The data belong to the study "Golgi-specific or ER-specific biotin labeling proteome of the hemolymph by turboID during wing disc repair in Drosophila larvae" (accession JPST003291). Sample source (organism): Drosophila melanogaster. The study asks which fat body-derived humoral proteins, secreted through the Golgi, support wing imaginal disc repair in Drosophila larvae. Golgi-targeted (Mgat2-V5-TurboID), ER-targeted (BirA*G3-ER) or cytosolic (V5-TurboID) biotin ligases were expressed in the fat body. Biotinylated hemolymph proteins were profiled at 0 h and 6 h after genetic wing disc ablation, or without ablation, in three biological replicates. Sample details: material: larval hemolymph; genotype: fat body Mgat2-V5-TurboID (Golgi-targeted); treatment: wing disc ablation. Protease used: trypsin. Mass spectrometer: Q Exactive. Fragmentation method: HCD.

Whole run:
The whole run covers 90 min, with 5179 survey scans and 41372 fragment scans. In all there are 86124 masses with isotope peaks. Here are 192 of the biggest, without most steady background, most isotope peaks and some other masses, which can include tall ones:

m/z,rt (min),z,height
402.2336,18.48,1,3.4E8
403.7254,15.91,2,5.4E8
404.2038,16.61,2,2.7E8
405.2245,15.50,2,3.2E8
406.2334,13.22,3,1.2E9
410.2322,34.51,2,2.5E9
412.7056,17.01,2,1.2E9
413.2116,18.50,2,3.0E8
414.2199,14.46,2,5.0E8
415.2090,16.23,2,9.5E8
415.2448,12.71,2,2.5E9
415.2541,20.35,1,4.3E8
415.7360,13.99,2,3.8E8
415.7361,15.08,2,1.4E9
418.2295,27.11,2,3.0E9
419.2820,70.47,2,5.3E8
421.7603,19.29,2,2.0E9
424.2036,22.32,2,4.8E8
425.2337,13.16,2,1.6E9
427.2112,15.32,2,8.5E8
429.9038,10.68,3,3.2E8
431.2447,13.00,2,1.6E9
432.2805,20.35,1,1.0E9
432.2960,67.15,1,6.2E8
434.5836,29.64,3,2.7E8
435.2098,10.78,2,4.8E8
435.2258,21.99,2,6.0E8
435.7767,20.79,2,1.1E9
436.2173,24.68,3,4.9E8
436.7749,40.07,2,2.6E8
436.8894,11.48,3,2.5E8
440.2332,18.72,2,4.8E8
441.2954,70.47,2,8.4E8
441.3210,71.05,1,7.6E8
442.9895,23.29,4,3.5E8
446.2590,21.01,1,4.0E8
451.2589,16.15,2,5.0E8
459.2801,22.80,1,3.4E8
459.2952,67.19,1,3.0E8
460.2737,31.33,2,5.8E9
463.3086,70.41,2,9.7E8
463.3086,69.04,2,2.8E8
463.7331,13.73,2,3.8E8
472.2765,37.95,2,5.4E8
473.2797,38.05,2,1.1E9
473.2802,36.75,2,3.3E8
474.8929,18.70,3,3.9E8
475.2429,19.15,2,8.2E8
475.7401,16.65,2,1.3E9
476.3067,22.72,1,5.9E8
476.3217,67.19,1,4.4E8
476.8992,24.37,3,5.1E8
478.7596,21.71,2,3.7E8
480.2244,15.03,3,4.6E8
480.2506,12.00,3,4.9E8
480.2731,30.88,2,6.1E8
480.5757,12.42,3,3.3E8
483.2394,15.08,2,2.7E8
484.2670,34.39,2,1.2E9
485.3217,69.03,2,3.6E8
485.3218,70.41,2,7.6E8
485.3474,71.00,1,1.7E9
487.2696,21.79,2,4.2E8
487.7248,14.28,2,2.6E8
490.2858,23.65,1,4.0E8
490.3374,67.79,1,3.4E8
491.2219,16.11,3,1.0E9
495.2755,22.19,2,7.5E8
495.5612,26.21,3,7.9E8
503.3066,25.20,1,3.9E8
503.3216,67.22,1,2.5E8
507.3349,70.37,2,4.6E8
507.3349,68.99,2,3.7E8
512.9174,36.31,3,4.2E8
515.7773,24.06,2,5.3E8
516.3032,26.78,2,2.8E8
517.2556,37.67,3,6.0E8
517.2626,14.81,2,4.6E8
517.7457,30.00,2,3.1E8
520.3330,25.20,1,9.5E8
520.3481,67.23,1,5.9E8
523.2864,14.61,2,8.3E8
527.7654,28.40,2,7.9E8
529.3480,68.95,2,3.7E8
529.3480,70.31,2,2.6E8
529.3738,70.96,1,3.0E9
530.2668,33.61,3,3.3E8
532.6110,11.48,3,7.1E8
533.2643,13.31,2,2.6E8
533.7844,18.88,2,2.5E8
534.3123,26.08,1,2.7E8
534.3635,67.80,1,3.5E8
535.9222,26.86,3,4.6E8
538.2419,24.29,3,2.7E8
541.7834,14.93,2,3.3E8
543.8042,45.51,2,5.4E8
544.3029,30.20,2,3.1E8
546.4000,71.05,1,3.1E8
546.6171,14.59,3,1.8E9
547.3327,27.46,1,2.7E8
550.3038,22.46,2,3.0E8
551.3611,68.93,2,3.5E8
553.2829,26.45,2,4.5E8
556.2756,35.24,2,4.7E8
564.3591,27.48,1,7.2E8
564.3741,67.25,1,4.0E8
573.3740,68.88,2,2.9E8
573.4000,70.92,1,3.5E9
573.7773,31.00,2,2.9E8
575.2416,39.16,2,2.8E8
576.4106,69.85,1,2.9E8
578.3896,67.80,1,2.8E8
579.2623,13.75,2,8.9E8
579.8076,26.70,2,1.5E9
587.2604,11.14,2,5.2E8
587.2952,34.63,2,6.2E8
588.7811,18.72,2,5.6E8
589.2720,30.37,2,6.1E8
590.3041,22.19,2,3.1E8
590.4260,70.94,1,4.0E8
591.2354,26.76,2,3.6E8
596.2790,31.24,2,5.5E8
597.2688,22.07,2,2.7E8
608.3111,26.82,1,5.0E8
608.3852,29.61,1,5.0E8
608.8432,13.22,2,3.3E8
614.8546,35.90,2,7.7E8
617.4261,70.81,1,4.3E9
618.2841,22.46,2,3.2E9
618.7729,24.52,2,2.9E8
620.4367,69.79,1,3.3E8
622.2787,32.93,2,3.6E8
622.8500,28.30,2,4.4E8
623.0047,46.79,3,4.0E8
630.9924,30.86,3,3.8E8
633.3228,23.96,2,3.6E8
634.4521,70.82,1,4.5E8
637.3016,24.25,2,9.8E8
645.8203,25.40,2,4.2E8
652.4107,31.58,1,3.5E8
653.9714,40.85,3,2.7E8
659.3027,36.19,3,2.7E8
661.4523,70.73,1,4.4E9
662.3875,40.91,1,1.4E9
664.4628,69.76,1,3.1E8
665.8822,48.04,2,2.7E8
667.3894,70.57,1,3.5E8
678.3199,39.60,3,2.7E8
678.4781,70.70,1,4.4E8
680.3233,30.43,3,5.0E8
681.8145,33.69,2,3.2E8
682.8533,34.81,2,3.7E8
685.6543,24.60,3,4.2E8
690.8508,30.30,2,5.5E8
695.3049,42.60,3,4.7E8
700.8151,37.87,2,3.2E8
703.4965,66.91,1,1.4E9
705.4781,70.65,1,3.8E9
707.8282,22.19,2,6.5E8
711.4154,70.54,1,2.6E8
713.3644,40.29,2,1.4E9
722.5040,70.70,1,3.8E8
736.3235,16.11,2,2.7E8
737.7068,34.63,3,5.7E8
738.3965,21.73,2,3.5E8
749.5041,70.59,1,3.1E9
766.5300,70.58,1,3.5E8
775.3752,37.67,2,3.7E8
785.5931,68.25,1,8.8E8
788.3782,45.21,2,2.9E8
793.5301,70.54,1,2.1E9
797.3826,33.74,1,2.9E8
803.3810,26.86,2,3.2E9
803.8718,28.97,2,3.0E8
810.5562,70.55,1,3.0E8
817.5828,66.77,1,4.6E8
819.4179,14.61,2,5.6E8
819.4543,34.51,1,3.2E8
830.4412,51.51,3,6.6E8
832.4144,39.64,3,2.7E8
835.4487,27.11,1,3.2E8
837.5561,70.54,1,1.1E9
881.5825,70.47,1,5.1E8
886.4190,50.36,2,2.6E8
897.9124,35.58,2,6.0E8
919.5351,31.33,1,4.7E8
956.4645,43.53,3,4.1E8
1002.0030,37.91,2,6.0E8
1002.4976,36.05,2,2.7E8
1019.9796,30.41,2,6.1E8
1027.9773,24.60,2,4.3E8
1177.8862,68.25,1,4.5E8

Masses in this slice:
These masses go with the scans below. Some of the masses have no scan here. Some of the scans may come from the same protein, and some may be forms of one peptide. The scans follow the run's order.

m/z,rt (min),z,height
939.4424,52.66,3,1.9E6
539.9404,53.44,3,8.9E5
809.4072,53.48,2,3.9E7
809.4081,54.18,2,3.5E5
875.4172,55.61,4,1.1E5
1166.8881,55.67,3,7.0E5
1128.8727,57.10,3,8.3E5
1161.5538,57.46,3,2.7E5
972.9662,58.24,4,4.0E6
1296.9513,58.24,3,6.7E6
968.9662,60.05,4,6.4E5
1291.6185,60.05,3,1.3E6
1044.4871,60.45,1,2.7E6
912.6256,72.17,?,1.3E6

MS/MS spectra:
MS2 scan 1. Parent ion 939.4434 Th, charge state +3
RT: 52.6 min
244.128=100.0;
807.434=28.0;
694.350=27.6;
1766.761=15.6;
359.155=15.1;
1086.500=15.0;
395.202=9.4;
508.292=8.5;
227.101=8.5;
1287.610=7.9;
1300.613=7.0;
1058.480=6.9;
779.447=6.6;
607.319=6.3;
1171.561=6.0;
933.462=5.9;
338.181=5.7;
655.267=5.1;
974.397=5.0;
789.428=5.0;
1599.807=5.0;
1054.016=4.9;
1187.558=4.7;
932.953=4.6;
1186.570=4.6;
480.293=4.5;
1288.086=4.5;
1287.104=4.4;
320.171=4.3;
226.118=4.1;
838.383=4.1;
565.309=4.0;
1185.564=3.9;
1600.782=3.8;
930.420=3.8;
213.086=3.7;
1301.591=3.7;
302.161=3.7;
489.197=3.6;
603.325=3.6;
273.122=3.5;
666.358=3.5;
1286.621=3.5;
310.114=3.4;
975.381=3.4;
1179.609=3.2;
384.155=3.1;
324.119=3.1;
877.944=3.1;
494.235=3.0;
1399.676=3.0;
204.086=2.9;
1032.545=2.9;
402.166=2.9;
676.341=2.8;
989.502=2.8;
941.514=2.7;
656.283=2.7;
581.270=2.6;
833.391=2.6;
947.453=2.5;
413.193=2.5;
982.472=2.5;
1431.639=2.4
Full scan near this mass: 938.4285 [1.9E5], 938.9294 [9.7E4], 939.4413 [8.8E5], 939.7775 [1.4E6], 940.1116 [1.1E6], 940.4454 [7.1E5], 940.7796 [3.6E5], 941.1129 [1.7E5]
Best match: LSHGLGEIPQFSWFHQIEMGYDPQ
Est. probability: 99%
Annotation: int(DP) (213.086); y2-H2O (226.118); y2-NH3 (227.101); y2 (244.128); b3-H2O (320.171); b3 (338.181); y3 (359.155); b4 (395.202); int(FHQ) (413.193); a5 (480.293); b5 (508.292); b6 (565.309); a7 (666.358); b7-H2O (676.341); b7 (694.350); b8-H2O (789.428); b8 (807.434); b16^2 (932.953); b16^2+i (933.462); b17^2 (989.502); b10 (1032.545); b18^2 (1054.016); b11 (1179.609); b22^2 (1287.104); b22^2+i (1287.610); b14 (1599.807); y14-H2O (1766.761)

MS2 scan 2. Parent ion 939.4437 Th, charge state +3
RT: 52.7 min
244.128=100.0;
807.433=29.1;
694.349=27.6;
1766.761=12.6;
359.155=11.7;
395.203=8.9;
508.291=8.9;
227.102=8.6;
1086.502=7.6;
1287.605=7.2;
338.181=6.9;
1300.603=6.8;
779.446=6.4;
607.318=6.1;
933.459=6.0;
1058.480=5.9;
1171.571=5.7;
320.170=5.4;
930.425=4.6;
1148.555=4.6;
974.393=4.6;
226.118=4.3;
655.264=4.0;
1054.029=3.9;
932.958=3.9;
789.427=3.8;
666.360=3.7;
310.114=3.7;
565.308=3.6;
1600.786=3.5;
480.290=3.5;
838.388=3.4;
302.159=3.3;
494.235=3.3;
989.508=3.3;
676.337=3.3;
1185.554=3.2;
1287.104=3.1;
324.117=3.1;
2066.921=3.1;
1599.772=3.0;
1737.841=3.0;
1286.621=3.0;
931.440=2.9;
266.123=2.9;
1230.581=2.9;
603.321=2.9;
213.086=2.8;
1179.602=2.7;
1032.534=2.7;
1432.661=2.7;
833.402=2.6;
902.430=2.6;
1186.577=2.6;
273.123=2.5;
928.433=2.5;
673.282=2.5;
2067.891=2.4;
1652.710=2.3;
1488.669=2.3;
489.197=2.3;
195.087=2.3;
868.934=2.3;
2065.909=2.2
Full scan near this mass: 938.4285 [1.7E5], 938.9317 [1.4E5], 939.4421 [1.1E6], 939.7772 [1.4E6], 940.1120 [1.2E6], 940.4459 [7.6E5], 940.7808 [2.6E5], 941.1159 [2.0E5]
Same precursor as scan 1 and at about the same time. The peaks in common include scan 1's b10, b11, b16^2, b17^2, b18^2, b22^2, y2 and y3.
Best match: LSHGLGEIPQFSWFHQIEMGYDPQ
Est. probability: 99%
Annotation: int(HG) (195.087); int(DP) (213.086); y2-H2O (226.118); y2-NH3 (227.102); y2 (244.128); int(HQ) (266.123); b3-H2O (320.170); b3 (338.181); y3 (359.155); b4 (395.203); a5 (480.290); b5 (508.291); b6 (565.308); a7 (666.360); b7-H2O (676.337); b7 (694.349); b8-H2O (789.427); b8 (807.433); b15^2 (868.934); b16^2 (932.958); b16^2+i (933.459); b17^2 (989.508); b10 (1032.534); b18^2 (1054.029); b11 (1179.602); b22^2 (1287.104); b22^2+i (1287.605); b14 (1599.772); b14+i (1600.786); y14-H2O (1766.761)

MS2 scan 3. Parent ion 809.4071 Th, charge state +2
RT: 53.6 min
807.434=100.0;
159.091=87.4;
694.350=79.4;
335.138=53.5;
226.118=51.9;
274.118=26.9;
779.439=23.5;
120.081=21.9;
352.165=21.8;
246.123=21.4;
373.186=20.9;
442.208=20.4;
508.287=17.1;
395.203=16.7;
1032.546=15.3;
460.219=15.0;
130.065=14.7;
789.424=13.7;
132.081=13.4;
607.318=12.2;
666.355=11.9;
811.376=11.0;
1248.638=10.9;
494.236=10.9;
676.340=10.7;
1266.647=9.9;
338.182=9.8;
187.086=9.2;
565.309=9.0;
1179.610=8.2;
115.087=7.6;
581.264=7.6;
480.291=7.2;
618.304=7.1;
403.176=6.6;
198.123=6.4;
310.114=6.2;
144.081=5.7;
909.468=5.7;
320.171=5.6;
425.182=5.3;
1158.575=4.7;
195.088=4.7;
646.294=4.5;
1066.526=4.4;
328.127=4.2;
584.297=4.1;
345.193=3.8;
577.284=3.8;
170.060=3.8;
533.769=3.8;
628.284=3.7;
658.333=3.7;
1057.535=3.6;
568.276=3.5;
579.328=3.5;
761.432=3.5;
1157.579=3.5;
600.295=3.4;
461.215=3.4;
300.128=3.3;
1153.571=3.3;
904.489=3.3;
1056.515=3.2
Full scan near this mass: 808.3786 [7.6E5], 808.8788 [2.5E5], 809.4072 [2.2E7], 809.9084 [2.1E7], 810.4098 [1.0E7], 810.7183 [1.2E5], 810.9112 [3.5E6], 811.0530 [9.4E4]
Compared with scan 1, the neutral mass is about 1198.51 Da lighter. The peaks in common include scan 1's b3, b4, b5, b6, b7, b8, b10 and b11.
Best match: LSHGLGEIPQFSWF
Est. probability: 99%
Annotation: immonium F (120.081); immonium W (159.091); int(HG) (195.088); int(PQ-CO) (198.123); int(PQ) (226.118); int(SW-CO) (246.123); int(SW) (274.118); b3-H2O (320.171); b3 (338.182); y2 (352.165); int(PQF) (373.186); b4 (395.203); int(PQFS) (460.219); a5 (480.291); b5 (508.287); b6 (565.309); int(PQFSW) (646.294); a7 (666.355); b7-H2O (676.340); b7 (694.350); a8 (779.439); b8-H2O (789.424); b8 (807.434); y6 (811.376); b9 (904.489); b10 (1032.546); b11 (1179.610); b12-H2O (1248.638); b12 (1266.647)

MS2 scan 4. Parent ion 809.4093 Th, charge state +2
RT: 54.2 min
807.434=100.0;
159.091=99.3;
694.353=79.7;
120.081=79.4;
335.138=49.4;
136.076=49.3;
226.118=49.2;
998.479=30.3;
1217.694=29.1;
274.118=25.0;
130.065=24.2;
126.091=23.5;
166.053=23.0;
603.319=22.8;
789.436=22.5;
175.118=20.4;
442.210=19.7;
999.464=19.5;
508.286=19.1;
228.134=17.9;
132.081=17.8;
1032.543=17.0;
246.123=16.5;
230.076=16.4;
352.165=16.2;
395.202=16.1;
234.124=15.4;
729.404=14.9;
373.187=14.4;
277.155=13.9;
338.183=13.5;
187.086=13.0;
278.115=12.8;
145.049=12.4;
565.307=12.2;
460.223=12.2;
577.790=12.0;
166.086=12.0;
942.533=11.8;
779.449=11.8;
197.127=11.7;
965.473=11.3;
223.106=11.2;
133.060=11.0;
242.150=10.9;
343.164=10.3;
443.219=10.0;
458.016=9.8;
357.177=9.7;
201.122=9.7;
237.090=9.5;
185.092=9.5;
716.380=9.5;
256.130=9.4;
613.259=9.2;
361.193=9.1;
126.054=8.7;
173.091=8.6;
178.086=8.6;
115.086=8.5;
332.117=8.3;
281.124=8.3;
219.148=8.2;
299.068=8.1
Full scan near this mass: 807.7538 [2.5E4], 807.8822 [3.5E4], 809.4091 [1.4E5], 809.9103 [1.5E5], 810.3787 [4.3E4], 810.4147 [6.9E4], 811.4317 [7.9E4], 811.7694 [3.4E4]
Same precursor as scan 3. Shared peaks include that scan's b3, b4, b5, b6, b7, b8, b10 and y2.
Best match: LSHGLGEIPQFSWF
Est. probability: 99%
Annotation: immonium F (120.081); immonium W (159.091); y1 (166.086); b2 (201.122); int(GLG) (228.134); b3 (338.183); y2 (352.165); int(GLGE) (357.177); int(PQF) (373.187); b4 (395.202); b5 (508.286); b6 (565.307); b7 (694.353); b8 (807.434); b10 (1032.543)

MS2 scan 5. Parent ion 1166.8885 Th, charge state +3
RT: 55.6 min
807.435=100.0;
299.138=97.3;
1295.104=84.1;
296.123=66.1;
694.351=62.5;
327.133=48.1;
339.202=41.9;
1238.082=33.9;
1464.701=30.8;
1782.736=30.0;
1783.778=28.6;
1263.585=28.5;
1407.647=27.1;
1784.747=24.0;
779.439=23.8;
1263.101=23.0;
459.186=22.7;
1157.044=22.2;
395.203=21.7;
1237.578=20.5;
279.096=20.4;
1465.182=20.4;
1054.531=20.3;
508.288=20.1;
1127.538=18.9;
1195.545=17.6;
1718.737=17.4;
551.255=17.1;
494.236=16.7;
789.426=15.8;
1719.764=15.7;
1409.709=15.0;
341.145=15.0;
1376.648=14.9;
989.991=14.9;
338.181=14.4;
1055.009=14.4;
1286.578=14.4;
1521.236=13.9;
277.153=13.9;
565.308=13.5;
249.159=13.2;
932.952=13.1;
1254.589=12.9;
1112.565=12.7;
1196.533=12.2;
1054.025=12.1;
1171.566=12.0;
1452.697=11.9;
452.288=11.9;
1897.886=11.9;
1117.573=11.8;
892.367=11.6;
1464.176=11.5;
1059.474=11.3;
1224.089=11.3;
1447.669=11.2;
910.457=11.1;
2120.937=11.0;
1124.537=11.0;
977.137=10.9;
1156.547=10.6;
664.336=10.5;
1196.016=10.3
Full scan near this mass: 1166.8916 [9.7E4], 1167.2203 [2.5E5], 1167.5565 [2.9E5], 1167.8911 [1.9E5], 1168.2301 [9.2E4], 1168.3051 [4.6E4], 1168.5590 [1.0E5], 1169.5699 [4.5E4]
Compared with scan 2, this peptide measures about 682.33 Da heavier. Recurring here: scan 2's b3, b4, b5, b6, b7, b8, b16^2 and b18^2.
Best match: LSHGLGEIPQFSWFHQIEM[+15.9949]GYDPQLIYYN
Est. probability: 99%
Annotation: y2-NH3 (279.096); y2 (296.123); b3 (338.181); int(IPQ) (339.202); int(DPQ) (341.145); b4 (395.203); int(PQLI) (452.288); y3 (459.186); b5 (508.288); b6 (565.308); b7 (694.351); a8 (779.439); b8-H2O (789.426); b8 (807.435); y7 (910.457); b16^2 (932.952); b18^2 (1054.025); b18^2+i (1054.531); b19^2 (1127.538); b21^2 (1237.578); b21^2+i (1238.082); b22-NH3^2 (1286.578); b22^2 (1295.104); b24^2 (1407.647); b25^2 (1464.176)

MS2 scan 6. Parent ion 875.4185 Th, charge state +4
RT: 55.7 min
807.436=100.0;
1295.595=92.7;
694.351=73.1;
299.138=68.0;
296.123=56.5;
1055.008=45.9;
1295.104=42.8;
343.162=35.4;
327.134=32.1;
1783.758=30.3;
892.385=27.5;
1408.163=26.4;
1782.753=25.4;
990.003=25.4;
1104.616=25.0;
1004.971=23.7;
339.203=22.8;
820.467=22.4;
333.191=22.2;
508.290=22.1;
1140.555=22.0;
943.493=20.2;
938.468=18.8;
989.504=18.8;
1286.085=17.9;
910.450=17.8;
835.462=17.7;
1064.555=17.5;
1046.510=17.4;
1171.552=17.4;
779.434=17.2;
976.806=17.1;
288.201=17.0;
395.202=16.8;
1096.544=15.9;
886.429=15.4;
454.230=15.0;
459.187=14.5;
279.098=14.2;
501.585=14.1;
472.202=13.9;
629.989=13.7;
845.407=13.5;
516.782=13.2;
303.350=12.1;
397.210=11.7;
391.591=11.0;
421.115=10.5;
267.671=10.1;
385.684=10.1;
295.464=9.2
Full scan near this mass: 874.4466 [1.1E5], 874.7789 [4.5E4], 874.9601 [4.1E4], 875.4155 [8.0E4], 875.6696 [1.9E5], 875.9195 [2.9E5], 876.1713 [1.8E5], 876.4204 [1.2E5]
The same neutral mass as scan 5, at another charge and at about the same time. Recurring here: that scan's b4, b5, b7, b8, b22^2, y2, y3 and y7.
Best match: LSHGLGEIPQFSWFHQIEM[+15.9949]GYDPQLIYYN
Est. probability: 85%
Annotation: y2-NH3 (279.098); y2 (296.123); int(IPQ) (339.203); b4 (395.202); int(GEIP) (397.210); int(DPQL) (454.230); y3 (459.187); b5 (508.290); b10^2 (516.782); b7 (694.351); b8 (807.436); y7 (910.450); b17^2 (989.504); b17^2+i (990.003); y9-NH3 (1171.552); b22-H2O^2 (1286.085); b22^2 (1295.104)

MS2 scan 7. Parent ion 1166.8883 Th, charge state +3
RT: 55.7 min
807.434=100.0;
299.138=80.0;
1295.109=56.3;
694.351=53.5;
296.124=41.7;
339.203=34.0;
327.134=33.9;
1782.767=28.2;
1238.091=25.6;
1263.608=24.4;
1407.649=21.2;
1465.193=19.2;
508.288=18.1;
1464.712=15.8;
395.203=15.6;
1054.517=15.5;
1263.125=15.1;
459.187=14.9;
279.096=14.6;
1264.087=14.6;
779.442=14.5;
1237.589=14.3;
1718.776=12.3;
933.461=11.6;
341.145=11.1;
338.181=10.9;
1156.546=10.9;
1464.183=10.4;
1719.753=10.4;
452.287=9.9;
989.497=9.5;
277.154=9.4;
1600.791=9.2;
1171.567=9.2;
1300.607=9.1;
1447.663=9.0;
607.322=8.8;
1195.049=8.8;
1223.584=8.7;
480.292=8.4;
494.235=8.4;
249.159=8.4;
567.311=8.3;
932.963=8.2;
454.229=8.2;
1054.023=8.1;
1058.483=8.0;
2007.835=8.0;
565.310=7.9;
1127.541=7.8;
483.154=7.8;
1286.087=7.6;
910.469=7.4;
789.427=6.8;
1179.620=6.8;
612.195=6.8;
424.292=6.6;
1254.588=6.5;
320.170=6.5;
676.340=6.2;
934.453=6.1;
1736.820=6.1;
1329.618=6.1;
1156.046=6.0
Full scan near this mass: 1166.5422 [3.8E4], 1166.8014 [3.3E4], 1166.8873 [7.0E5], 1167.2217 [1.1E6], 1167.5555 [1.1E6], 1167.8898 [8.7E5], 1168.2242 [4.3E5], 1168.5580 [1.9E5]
The same precursor as scan 5 and at about the same time. The peaks in common include scan 5's b19^2, b21^2, b22^2, b24^2, b25^2, y2, y3 and y7.
Best match: LSHGLGEIPQFSWFHQIEM[+15.9949]GYDPQLIYYN
Est. probability: 99%
Annotation: int(IY-CO) (249.159); int(IY) (277.154); y2-NH3 (279.096); y2 (296.124); int(YY-CO) (299.138); b3-H2O (320.170); int(YY) (327.134); b3 (338.181); int(IPQ) (339.203); int(DPQ) (341.145); b4 (395.203); int(PQLI) (452.287); int(DPQL) (454.229); y3 (459.187); a5 (480.292); int(M[+15.9949]GYD) (483.154); b5 (508.288); b6 (565.310); b7-H2O (676.340); b7 (694.351); a8 (779.442); b8-H2O (789.427); b8 (807.434); y7 (910.469); b16^2 (932.963); b16^2+i (933.461); b17^2 (989.497); b18^2 (1054.023); b18^2+i (1054.517); b19^2 (1127.541); b20^2 (1156.046); b20^2+i (1156.546); b11 (1179.620); b21^2 (1237.589); b21^2+i (1238.091); b22-H2O^2 (1286.087); b22^2 (1295.109); b24^2 (1407.649); b25^2 (1464.183)

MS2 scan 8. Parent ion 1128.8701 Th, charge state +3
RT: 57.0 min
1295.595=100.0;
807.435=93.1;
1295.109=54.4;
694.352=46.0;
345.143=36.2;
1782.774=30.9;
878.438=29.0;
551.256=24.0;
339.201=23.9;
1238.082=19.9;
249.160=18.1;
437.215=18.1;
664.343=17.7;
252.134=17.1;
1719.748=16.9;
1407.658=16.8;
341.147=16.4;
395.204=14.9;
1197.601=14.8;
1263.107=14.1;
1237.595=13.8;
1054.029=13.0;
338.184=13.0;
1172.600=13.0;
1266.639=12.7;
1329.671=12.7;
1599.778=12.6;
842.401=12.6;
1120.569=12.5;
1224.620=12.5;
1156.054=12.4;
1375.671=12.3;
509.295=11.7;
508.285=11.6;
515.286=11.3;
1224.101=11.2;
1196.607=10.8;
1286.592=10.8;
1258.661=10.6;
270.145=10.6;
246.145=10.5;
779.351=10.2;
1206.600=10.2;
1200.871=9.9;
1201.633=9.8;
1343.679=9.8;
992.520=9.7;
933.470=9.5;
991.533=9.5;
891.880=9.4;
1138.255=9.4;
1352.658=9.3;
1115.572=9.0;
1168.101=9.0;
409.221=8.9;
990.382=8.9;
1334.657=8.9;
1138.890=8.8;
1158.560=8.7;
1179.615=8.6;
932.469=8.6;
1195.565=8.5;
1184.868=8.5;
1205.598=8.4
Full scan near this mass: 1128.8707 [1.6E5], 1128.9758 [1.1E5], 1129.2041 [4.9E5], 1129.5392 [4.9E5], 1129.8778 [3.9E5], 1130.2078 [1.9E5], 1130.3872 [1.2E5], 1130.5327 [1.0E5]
Against scan 7, this peptide measures about 114.05 Da lighter. The peaks in common include that scan's b7, b8, b11, b18^2, b20^2, b21^2, b22^2 and b24^2.
Best match: LSHGLGEIPQFSWFHQIEM[+15.9949]GYDPQLIYY
Est. probability: 98%
Annotation: b3 (338.184); int(IPQ) (339.201); int(DPQ) (341.147); y2 (345.143); b4 (395.204); b5 (508.285); b7 (694.352); b8 (807.435); b18^2 (1054.029); b20^2 (1156.054); b11 (1179.615); b21^2 (1237.595); b12 (1266.639); b22-NH3^2 (1286.592); b22^2 (1295.109); b24^2 (1407.658); b14 (1599.778)

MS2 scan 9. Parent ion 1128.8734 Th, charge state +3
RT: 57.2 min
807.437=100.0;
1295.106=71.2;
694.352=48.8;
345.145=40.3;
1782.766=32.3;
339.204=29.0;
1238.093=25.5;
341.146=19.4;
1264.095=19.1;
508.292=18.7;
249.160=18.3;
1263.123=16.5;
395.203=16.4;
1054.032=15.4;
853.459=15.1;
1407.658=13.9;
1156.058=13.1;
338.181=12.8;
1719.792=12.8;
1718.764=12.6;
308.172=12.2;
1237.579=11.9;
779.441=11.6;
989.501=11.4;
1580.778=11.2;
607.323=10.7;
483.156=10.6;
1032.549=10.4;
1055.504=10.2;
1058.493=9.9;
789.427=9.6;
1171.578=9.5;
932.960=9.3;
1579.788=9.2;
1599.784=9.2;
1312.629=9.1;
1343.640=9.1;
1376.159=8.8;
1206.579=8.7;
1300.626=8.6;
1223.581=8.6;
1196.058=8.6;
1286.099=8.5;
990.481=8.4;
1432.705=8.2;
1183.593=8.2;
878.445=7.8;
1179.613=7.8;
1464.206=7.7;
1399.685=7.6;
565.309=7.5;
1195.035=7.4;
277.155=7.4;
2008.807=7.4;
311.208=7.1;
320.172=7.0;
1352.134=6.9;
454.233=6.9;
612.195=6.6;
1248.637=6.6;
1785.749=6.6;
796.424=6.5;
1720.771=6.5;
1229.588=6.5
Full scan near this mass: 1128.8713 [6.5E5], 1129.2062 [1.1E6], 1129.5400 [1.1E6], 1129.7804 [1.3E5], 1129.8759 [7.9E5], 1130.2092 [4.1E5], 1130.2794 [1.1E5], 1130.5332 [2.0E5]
Same precursor as scan 8 and at about the same time. Shared peaks include that scan's b11, b14, b18^2, b20^2, b21^2, b22^2, b24^2 and y2.
Best match: LSHGLGEIPQFSWFHQIEM[+15.9949]GYDPQLIYY
Est. probability: 99%
Annotation: int(IY-CO) (249.160); int(IY) (277.155); int(HGL) (308.172); b3-H2O (320.172); b3 (338.181); int(IPQ) (339.204); int(DPQ) (341.146); y2 (345.145); b4 (395.203); int(DPQL) (454.233); int(M[+15.9949]GYD) (483.156); b5 (508.292); b6 (565.309); b7 (694.352); a8 (779.441); b8-H2O (789.427); y6 (796.424); b8 (807.437); b16^2 (932.960); b17^2 (989.501); b10 (1032.549); b18^2 (1054.032); b20^2 (1156.058); b11 (1179.613); b21^2 (1237.579); b12-H2O (1248.637); b22-H2O^2 (1286.099); b22^2 (1295.106); b23^2 (1343.640); b24^2 (1407.658); b25^2 (1464.206); b14 (1599.784)

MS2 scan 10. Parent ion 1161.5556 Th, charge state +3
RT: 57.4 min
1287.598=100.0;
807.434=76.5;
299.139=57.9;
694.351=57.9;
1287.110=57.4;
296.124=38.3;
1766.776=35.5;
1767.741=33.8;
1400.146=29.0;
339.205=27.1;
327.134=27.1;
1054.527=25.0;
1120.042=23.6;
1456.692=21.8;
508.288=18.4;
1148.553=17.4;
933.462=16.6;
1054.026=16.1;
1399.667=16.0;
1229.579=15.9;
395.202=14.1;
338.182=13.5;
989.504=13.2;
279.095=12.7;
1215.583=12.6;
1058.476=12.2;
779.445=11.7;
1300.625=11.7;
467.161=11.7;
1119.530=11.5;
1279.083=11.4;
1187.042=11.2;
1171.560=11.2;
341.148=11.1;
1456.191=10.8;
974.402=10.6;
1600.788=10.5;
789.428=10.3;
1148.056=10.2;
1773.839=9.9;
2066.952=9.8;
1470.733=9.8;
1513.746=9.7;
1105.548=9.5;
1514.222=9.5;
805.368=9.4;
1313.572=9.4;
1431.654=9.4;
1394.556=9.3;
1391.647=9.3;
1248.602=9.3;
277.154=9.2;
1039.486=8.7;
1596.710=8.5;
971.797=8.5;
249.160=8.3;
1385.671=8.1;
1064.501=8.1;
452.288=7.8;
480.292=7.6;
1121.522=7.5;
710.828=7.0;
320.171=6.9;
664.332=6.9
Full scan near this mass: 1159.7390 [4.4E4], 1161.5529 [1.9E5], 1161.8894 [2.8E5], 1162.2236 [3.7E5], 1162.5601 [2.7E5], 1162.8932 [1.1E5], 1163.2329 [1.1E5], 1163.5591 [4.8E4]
Against scan 7, this peptide measures about 16.00 Da lighter. Shared peaks include that scan's b3, b4, b5, b7, b8, b17^2, b18^2 and y2. Shifted by that mass, divided by the ion's charge: that scan's b19^2 to 1119.530, b20^2 to 1148.056, b21^2 to 1229.579, b22^2 to 1287.110, b24^2 to 1399.667.
Best match: LSHGLGEIPQFSWFHQIEMGYDPQLIYYN
Est. probability: 99%
Annotation: y2-NH3 (279.095); y2 (296.124); b3-H2O (320.171); b3 (338.182); int(IPQ) (339.205); int(DPQ) (341.148); b4 (395.202); int(PQLI) (452.288); int(MGYD) (467.161); a5 (480.292); b5 (508.288); b7 (694.351); a8 (779.445); b8-H2O (789.428); b8 (807.434); b17^2 (989.504); b18^2 (1054.026); b18^2+i (1054.527); b19^2 (1119.530); b20^2 (1148.056); b20^2+i (1148.553); b21^2 (1229.579); b22^2 (1287.110); b24^2 (1399.667); b25^2 (1456.191); b25^2+i (1456.692)

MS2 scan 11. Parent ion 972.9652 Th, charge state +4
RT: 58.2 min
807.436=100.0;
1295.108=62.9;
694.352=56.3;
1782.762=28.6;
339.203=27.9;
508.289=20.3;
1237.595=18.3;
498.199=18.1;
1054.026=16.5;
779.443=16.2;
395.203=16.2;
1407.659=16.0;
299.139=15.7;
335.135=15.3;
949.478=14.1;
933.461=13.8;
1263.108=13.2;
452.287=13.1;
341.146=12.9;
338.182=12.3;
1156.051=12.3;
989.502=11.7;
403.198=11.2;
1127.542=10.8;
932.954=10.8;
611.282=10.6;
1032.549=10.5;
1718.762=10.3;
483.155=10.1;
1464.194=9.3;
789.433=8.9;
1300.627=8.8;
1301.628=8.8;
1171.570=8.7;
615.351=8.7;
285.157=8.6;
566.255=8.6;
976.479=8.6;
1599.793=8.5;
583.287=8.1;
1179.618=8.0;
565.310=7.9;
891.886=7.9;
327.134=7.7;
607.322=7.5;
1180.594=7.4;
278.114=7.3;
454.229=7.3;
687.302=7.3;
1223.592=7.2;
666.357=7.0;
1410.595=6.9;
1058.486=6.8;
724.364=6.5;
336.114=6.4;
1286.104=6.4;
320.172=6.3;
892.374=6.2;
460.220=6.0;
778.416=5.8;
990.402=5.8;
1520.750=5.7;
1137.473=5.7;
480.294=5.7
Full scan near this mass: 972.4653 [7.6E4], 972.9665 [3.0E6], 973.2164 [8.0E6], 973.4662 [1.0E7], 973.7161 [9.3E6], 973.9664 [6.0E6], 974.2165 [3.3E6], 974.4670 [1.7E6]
Relative to scan 6, this peptide measures about 390.19 Da heavier. Recurring here: scan 6's b4, b5, b7, b8, b17^2 and b22^2.
Best match: LSHGLGEIPQFSWFHQIEM[+15.9949]GYDPQLIYYNGIGY
Est. probability: 99%
Annotation: int(YN) (278.114); int(NGI) (285.157); int(YY-CO) (299.139); b3-H2O (320.172); int(YY) (327.134); int(YNG) (335.135); b3 (338.182); int(IPQ) (339.203); int(DPQ) (341.146); b4 (395.203); int(PQLI) (452.287); int(DPQL) (454.229); int(PQFS) (460.220); a5 (480.294); int(M[+15.9949]GYD) (483.155); int(YYNG) (498.199); b5 (508.289); b6 (565.310); int(PQLIY) (615.351); a7 (666.357); b7 (694.352); int(PQLIYY) (778.416); a8 (779.443); b8-H2O (789.433); b8 (807.436); b16^2 (932.954); b16^2+i (933.461); b25^3 (976.479); b17^2 (989.502); b10 (1032.549); b18^2 (1054.026); b19^2 (1127.542); b20^2 (1156.051); b11 (1179.618); b21^2 (1237.595); b22-H2O^2 (1286.104); b22^2 (1295.108); b24^2 (1407.659); b25^2 (1464.194); b26^2 (1520.750); b14 (1599.793)

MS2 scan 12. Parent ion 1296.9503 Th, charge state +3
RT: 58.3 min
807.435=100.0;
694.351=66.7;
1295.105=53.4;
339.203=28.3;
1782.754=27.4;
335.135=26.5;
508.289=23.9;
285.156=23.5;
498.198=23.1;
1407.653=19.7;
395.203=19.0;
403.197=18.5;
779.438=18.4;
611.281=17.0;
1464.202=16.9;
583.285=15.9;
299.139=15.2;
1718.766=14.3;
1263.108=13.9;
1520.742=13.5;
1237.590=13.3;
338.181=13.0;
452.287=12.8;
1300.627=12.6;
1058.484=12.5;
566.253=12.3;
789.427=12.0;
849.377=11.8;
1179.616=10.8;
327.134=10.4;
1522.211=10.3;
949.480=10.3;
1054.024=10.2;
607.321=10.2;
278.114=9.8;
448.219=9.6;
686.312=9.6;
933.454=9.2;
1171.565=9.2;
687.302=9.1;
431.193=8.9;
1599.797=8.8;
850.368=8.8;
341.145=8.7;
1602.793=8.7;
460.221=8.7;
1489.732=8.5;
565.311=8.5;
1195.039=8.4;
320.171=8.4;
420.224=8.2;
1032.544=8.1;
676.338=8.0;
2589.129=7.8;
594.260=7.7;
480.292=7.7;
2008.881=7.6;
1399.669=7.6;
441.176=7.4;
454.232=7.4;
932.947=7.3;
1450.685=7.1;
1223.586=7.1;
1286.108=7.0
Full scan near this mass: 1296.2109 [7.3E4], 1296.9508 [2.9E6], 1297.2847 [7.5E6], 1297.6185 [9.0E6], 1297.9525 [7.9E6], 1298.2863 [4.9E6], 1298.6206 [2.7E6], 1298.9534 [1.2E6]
The same neutral mass as scan 11, at another charge and at about the same time. Recurring here: scan 11's b14, b16^2, b18^2, b21^2, b22^2, b24^2, b25^2 and b26^2.
Best match: LSHGLGEIPQFSWFHQIEM[+15.9949]GYDPQLIYYNGIGY
Est. probability: 98%
Annotation: int(YN) (278.114); int(NGI) (285.156); int(YY-CO) (299.139); b3-H2O (320.171); int(YY) (327.134); int(YNG) (335.135); b3 (338.181); int(IPQ) (339.203); int(DPQ) (341.145); b4 (395.203); int(YYN) (441.176); int(YNGI) (448.219); int(PQLI) (452.287); int(DPQL) (454.232); int(PQFS) (460.221); a5 (480.292); int(YYNG) (498.198); b5 (508.289); b6 (565.311); b7-H2O (676.338); y6 (686.312); b7 (694.351); a8 (779.438); b8-H2O (789.427); b8 (807.435); y7 (849.377); b16^2 (932.947); b16^2+i (933.454); b10 (1032.544); b18^2 (1054.024); b11 (1179.616); b21^2 (1237.590); b22-H2O^2 (1286.108); b22^2 (1295.105); b24^2 (1407.653); b25^2 (1464.202); b26^2 (1520.742); b14 (1599.797)

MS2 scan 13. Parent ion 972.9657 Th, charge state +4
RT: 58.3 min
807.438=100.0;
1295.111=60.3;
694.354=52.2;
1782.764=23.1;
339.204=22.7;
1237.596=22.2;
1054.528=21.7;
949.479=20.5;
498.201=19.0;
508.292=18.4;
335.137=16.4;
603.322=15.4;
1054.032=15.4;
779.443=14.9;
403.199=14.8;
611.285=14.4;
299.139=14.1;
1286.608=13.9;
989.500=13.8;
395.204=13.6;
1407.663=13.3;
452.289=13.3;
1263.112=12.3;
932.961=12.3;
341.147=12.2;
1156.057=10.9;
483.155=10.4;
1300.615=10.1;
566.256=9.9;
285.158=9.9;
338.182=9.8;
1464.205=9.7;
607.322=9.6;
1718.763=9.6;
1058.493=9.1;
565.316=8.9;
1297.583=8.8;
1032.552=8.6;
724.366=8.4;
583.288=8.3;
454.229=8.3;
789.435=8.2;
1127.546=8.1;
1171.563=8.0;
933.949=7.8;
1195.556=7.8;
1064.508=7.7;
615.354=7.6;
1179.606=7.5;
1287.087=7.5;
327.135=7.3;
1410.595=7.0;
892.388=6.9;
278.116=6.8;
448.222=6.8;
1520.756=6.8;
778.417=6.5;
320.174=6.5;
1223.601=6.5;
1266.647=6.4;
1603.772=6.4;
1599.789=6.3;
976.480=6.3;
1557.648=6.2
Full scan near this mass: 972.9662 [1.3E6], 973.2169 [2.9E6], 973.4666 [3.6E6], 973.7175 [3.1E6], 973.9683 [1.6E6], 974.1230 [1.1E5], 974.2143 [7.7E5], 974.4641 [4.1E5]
Same precursor as scan 11 and at about the same time. Recurring here: that scan's b19^2, b20^2, b21^2, b22^2, b24^2, b25^2, b25^3 and b26^2.
Best match: LSHGLGEIPQFSWFHQIEM[+15.9949]GYDPQLIYYNGIGY
Est. probability: 99%
Annotation: int(YN) (278.116); int(NGI) (285.158); int(YY-CO) (299.139); b3-H2O (320.174); int(YY) (327.135); int(YNG) (335.137); b3 (338.182); int(IPQ) (339.204); int(DPQ) (341.147); b4 (395.204); int(YNGI) (448.222); int(PQLI) (452.289); int(DPQL) (454.229); int(M[+15.9949]GYD) (483.155); int(YYNG) (498.201); b5 (508.292); b6 (565.316); int(PQLIY) (615.354); b7 (694.354); int(PQLIYY) (778.417); a8 (779.443); b8-H2O (789.435); b8 (807.438); b16^2 (932.961); b25^3 (976.480); b17^2 (989.500); b10 (1032.552); b18^2 (1054.032); b18^2+i (1054.528); b19^2 (1127.546); b20^2 (1156.057); b11 (1179.606); b21^2 (1237.596); b12 (1266.647); b22-NH3^2 (1286.608); b22^2 (1295.111); b24^2 (1407.663); b25^2 (1464.205); b26^2 (1520.756); b14 (1599.789)

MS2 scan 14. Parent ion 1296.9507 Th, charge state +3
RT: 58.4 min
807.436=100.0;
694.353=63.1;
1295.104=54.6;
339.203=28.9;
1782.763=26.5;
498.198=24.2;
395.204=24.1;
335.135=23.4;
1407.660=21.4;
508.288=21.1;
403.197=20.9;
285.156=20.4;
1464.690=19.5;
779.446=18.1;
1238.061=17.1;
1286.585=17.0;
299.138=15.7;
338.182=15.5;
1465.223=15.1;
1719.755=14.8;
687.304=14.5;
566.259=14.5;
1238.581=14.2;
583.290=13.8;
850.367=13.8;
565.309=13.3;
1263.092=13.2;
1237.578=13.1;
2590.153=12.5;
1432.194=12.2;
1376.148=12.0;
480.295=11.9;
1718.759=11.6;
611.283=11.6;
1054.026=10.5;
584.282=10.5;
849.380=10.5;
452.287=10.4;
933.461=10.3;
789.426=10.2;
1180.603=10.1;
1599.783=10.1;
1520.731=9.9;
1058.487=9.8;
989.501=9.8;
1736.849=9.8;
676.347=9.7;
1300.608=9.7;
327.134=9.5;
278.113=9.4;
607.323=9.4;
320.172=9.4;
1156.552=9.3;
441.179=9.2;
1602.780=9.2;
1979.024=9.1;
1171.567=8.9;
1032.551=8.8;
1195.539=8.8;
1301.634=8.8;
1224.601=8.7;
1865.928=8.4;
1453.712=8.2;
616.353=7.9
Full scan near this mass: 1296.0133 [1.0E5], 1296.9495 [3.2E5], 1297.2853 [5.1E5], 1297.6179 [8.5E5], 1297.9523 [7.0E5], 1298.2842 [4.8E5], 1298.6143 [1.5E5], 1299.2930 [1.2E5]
Same precursor as scan 12 and at about the same time. Recurring here: that scan's b10, b14, b18^2, b21^2, b22^2, b24^2, b26^2 and y7.
Best match: LSHGLGEIPQFSWFHQIEM[+15.9949]GYDPQLIYYNGIGY
Est. probability: 90%
Annotation: int(YN) (278.113); int(NGI) (285.156); int(YY-CO) (299.138); b3-H2O (320.172); int(YY) (327.134); int(YNG) (335.135); b3 (338.182); int(IPQ) (339.203); b4 (395.204); int(YYN) (441.179); int(PQLI) (452.287); a5 (480.295); int(YYNG) (498.198); b5 (508.288); b6 (565.309); b7-H2O (676.347); b7 (694.353); a8 (779.446); b8-H2O (789.426); b8 (807.436); y7 (849.380); b17^2 (989.501); b10 (1032.551); b18^2 (1054.026); b21^2 (1237.578); b22-NH3^2 (1286.585); b22^2 (1295.104); b24^2 (1407.660); b26^2 (1520.731); b14 (1599.783); b15 (1736.849)

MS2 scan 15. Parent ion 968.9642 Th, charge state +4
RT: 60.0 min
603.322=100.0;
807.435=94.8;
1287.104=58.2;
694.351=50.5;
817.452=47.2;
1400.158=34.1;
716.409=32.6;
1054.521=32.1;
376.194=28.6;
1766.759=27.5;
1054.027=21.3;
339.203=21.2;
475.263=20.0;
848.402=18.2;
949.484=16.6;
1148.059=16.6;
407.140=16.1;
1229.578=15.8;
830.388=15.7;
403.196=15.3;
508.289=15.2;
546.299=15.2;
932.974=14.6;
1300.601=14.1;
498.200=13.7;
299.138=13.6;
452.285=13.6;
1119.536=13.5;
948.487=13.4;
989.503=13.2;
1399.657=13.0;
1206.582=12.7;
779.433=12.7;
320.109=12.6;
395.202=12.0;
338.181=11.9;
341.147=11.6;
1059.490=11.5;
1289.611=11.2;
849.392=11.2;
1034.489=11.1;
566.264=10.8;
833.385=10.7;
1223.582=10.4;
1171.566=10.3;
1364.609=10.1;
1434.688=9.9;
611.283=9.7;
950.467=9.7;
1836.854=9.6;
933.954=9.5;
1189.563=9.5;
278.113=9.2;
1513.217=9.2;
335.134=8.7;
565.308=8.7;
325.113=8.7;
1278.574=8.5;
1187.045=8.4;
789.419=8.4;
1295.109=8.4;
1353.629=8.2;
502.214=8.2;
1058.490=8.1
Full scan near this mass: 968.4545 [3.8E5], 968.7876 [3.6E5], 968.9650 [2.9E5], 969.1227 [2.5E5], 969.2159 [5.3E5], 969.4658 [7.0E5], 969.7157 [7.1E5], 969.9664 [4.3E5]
Compared with scan 12, the neutral mass is about 16.00 Da lighter. Shared peaks include scan 12's b3, b4, b5, b6, b7, b8, b18^2 and y7. Moved by the same mass, divided by the ion's charge: scan 12's b21^2 to 1229.578, b22^2 to 1287.104, b24^2 to 1399.657.
Best match: LSHGLGEIPQFSWFHQIEMGYDPQLIYYNGIGY
Est. probability: 99%
Annotation: int(YNG) (335.134); b3 (338.181); int(IPQ) (339.203); int(DPQ) (341.147); b4 (395.202); int(PQLI) (452.285); int(YYNG) (498.200); b5 (508.289); b6 (565.308); b7 (694.351); b8-H2O (789.419); b8 (807.435); y7 (849.392); b16^2 (932.974); b17^2 (989.503); b18^2 (1054.027); b18^2+i (1054.521); b19^2 (1119.536); b20^2 (1148.059); b21^2 (1229.578); b22-NH3^2 (1278.574); b22^2 (1287.104); y21-H2O^2 (1295.109); b24^2 (1399.657); b24^2+i (1400.158); y31^2 (1836.854)

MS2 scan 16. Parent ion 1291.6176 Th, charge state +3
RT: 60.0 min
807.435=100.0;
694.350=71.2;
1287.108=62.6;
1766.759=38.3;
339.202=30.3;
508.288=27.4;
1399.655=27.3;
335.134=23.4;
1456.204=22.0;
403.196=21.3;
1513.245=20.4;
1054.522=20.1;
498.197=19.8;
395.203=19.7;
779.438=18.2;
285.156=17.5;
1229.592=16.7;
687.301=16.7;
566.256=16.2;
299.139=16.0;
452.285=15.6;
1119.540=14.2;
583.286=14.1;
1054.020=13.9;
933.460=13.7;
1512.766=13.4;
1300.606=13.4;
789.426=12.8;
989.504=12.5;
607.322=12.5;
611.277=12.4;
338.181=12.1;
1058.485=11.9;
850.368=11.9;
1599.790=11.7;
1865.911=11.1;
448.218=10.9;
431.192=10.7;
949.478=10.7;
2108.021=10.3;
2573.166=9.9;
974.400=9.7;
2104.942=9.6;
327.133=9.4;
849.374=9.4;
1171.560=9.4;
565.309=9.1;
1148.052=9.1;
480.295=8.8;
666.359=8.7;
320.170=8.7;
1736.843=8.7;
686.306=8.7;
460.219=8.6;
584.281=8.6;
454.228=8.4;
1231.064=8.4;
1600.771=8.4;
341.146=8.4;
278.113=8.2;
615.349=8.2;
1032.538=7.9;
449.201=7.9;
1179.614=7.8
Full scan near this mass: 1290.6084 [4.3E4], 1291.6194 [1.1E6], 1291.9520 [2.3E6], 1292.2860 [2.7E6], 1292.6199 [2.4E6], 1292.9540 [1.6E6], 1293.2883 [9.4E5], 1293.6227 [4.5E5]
The same neutral mass as scan 15, at another charge and at about the same time. Recurring here: scan 15's b17^2, b18^2, b19^2, b20^2, b21^2, b22^2, b24^2 and y7.
Best match: LSHGLGEIPQFSWFHQIEMGYDPQLIYYNGIGY
Est. probability: 98%
Annotation: int(YN) (278.113); int(NGI) (285.156); int(YY-CO) (299.139); b3-H2O (320.170); int(YY) (327.133); int(YNG) (335.134); b3 (338.181); int(IPQ) (339.202); int(DPQ) (341.146); b4 (395.203); int(IEMG) (431.192); int(YNGI) (448.218); int(PQLI) (452.285); int(DPQL) (454.228); int(PQFS) (460.219); a5 (480.295); int(YYNG) (498.197); b5 (508.288); b6 (565.309); int(PQLIY) (615.349); a7 (666.359); y6 (686.306); b7 (694.350); a8 (779.438); b8-H2O (789.426); b8 (807.435); y7 (849.374); b17^2 (989.504); b10 (1032.538); b18^2 (1054.020); b18^2+i (1054.522); b19^2 (1119.540); b20^2 (1148.052); b11 (1179.614); b21^2 (1229.592); b22^2 (1287.108); b24^2 (1399.655); b25^2 (1456.204); b14 (1599.790); b15 (1736.843); b22 (2573.166)

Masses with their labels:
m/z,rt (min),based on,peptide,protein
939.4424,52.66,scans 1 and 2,LSHGLGEIPQFSWFHQIEMGYDPQ,Lsp1alpha
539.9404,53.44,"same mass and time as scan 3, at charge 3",LSHGLGEIPQFSWF,Lsp1alpha
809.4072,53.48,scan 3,LSHGLGEIPQFSWF,Lsp1alpha
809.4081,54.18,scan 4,LSHGLGEIPQFSWF,Lsp1alpha
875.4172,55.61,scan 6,LSHGLGEIPQFSWFHQIEM[+15.9949]GYDPQLIYYN,Lsp1alpha
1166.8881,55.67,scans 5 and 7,LSHGLGEIPQFSWFHQIEM[+15.9949]GYDPQLIYYN,Lsp1alpha
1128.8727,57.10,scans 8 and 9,LSHGLGEIPQFSWFHQIEM[+15.9949]GYDPQLIYY,Lsp1alpha
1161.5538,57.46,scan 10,LSHGLGEIPQFSWFHQIEMGYDPQLIYYN,Lsp1alpha
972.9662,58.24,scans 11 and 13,LSHGLGEIPQFSWFHQIEM[+15.9949]GYDPQLIYYNGIGY,Lsp1alpha
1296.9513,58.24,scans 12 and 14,LSHGLGEIPQFSWFHQIEM[+15.9949]GYDPQLIYYNGIGY,Lsp1alpha
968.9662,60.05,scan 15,LSHGLGEIPQFSWFHQIEMGYDPQLIYYNGIGY,Lsp1alpha
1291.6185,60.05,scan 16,LSHGLGEIPQFSWFHQIEMGYDPQLIYYNGIGY,Lsp1alpha
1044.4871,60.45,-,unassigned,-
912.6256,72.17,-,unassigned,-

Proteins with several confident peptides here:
- Scans 1, 2, 3, 4, 5, 6, 7, 8, 9, 10, 11, 12, 13, 14, 15 and 16: 5 peptides of Larval serum protein 1 alpha chain (Lsp1alpha, P11995). These scans cover residues 370-402 of its 816 residues.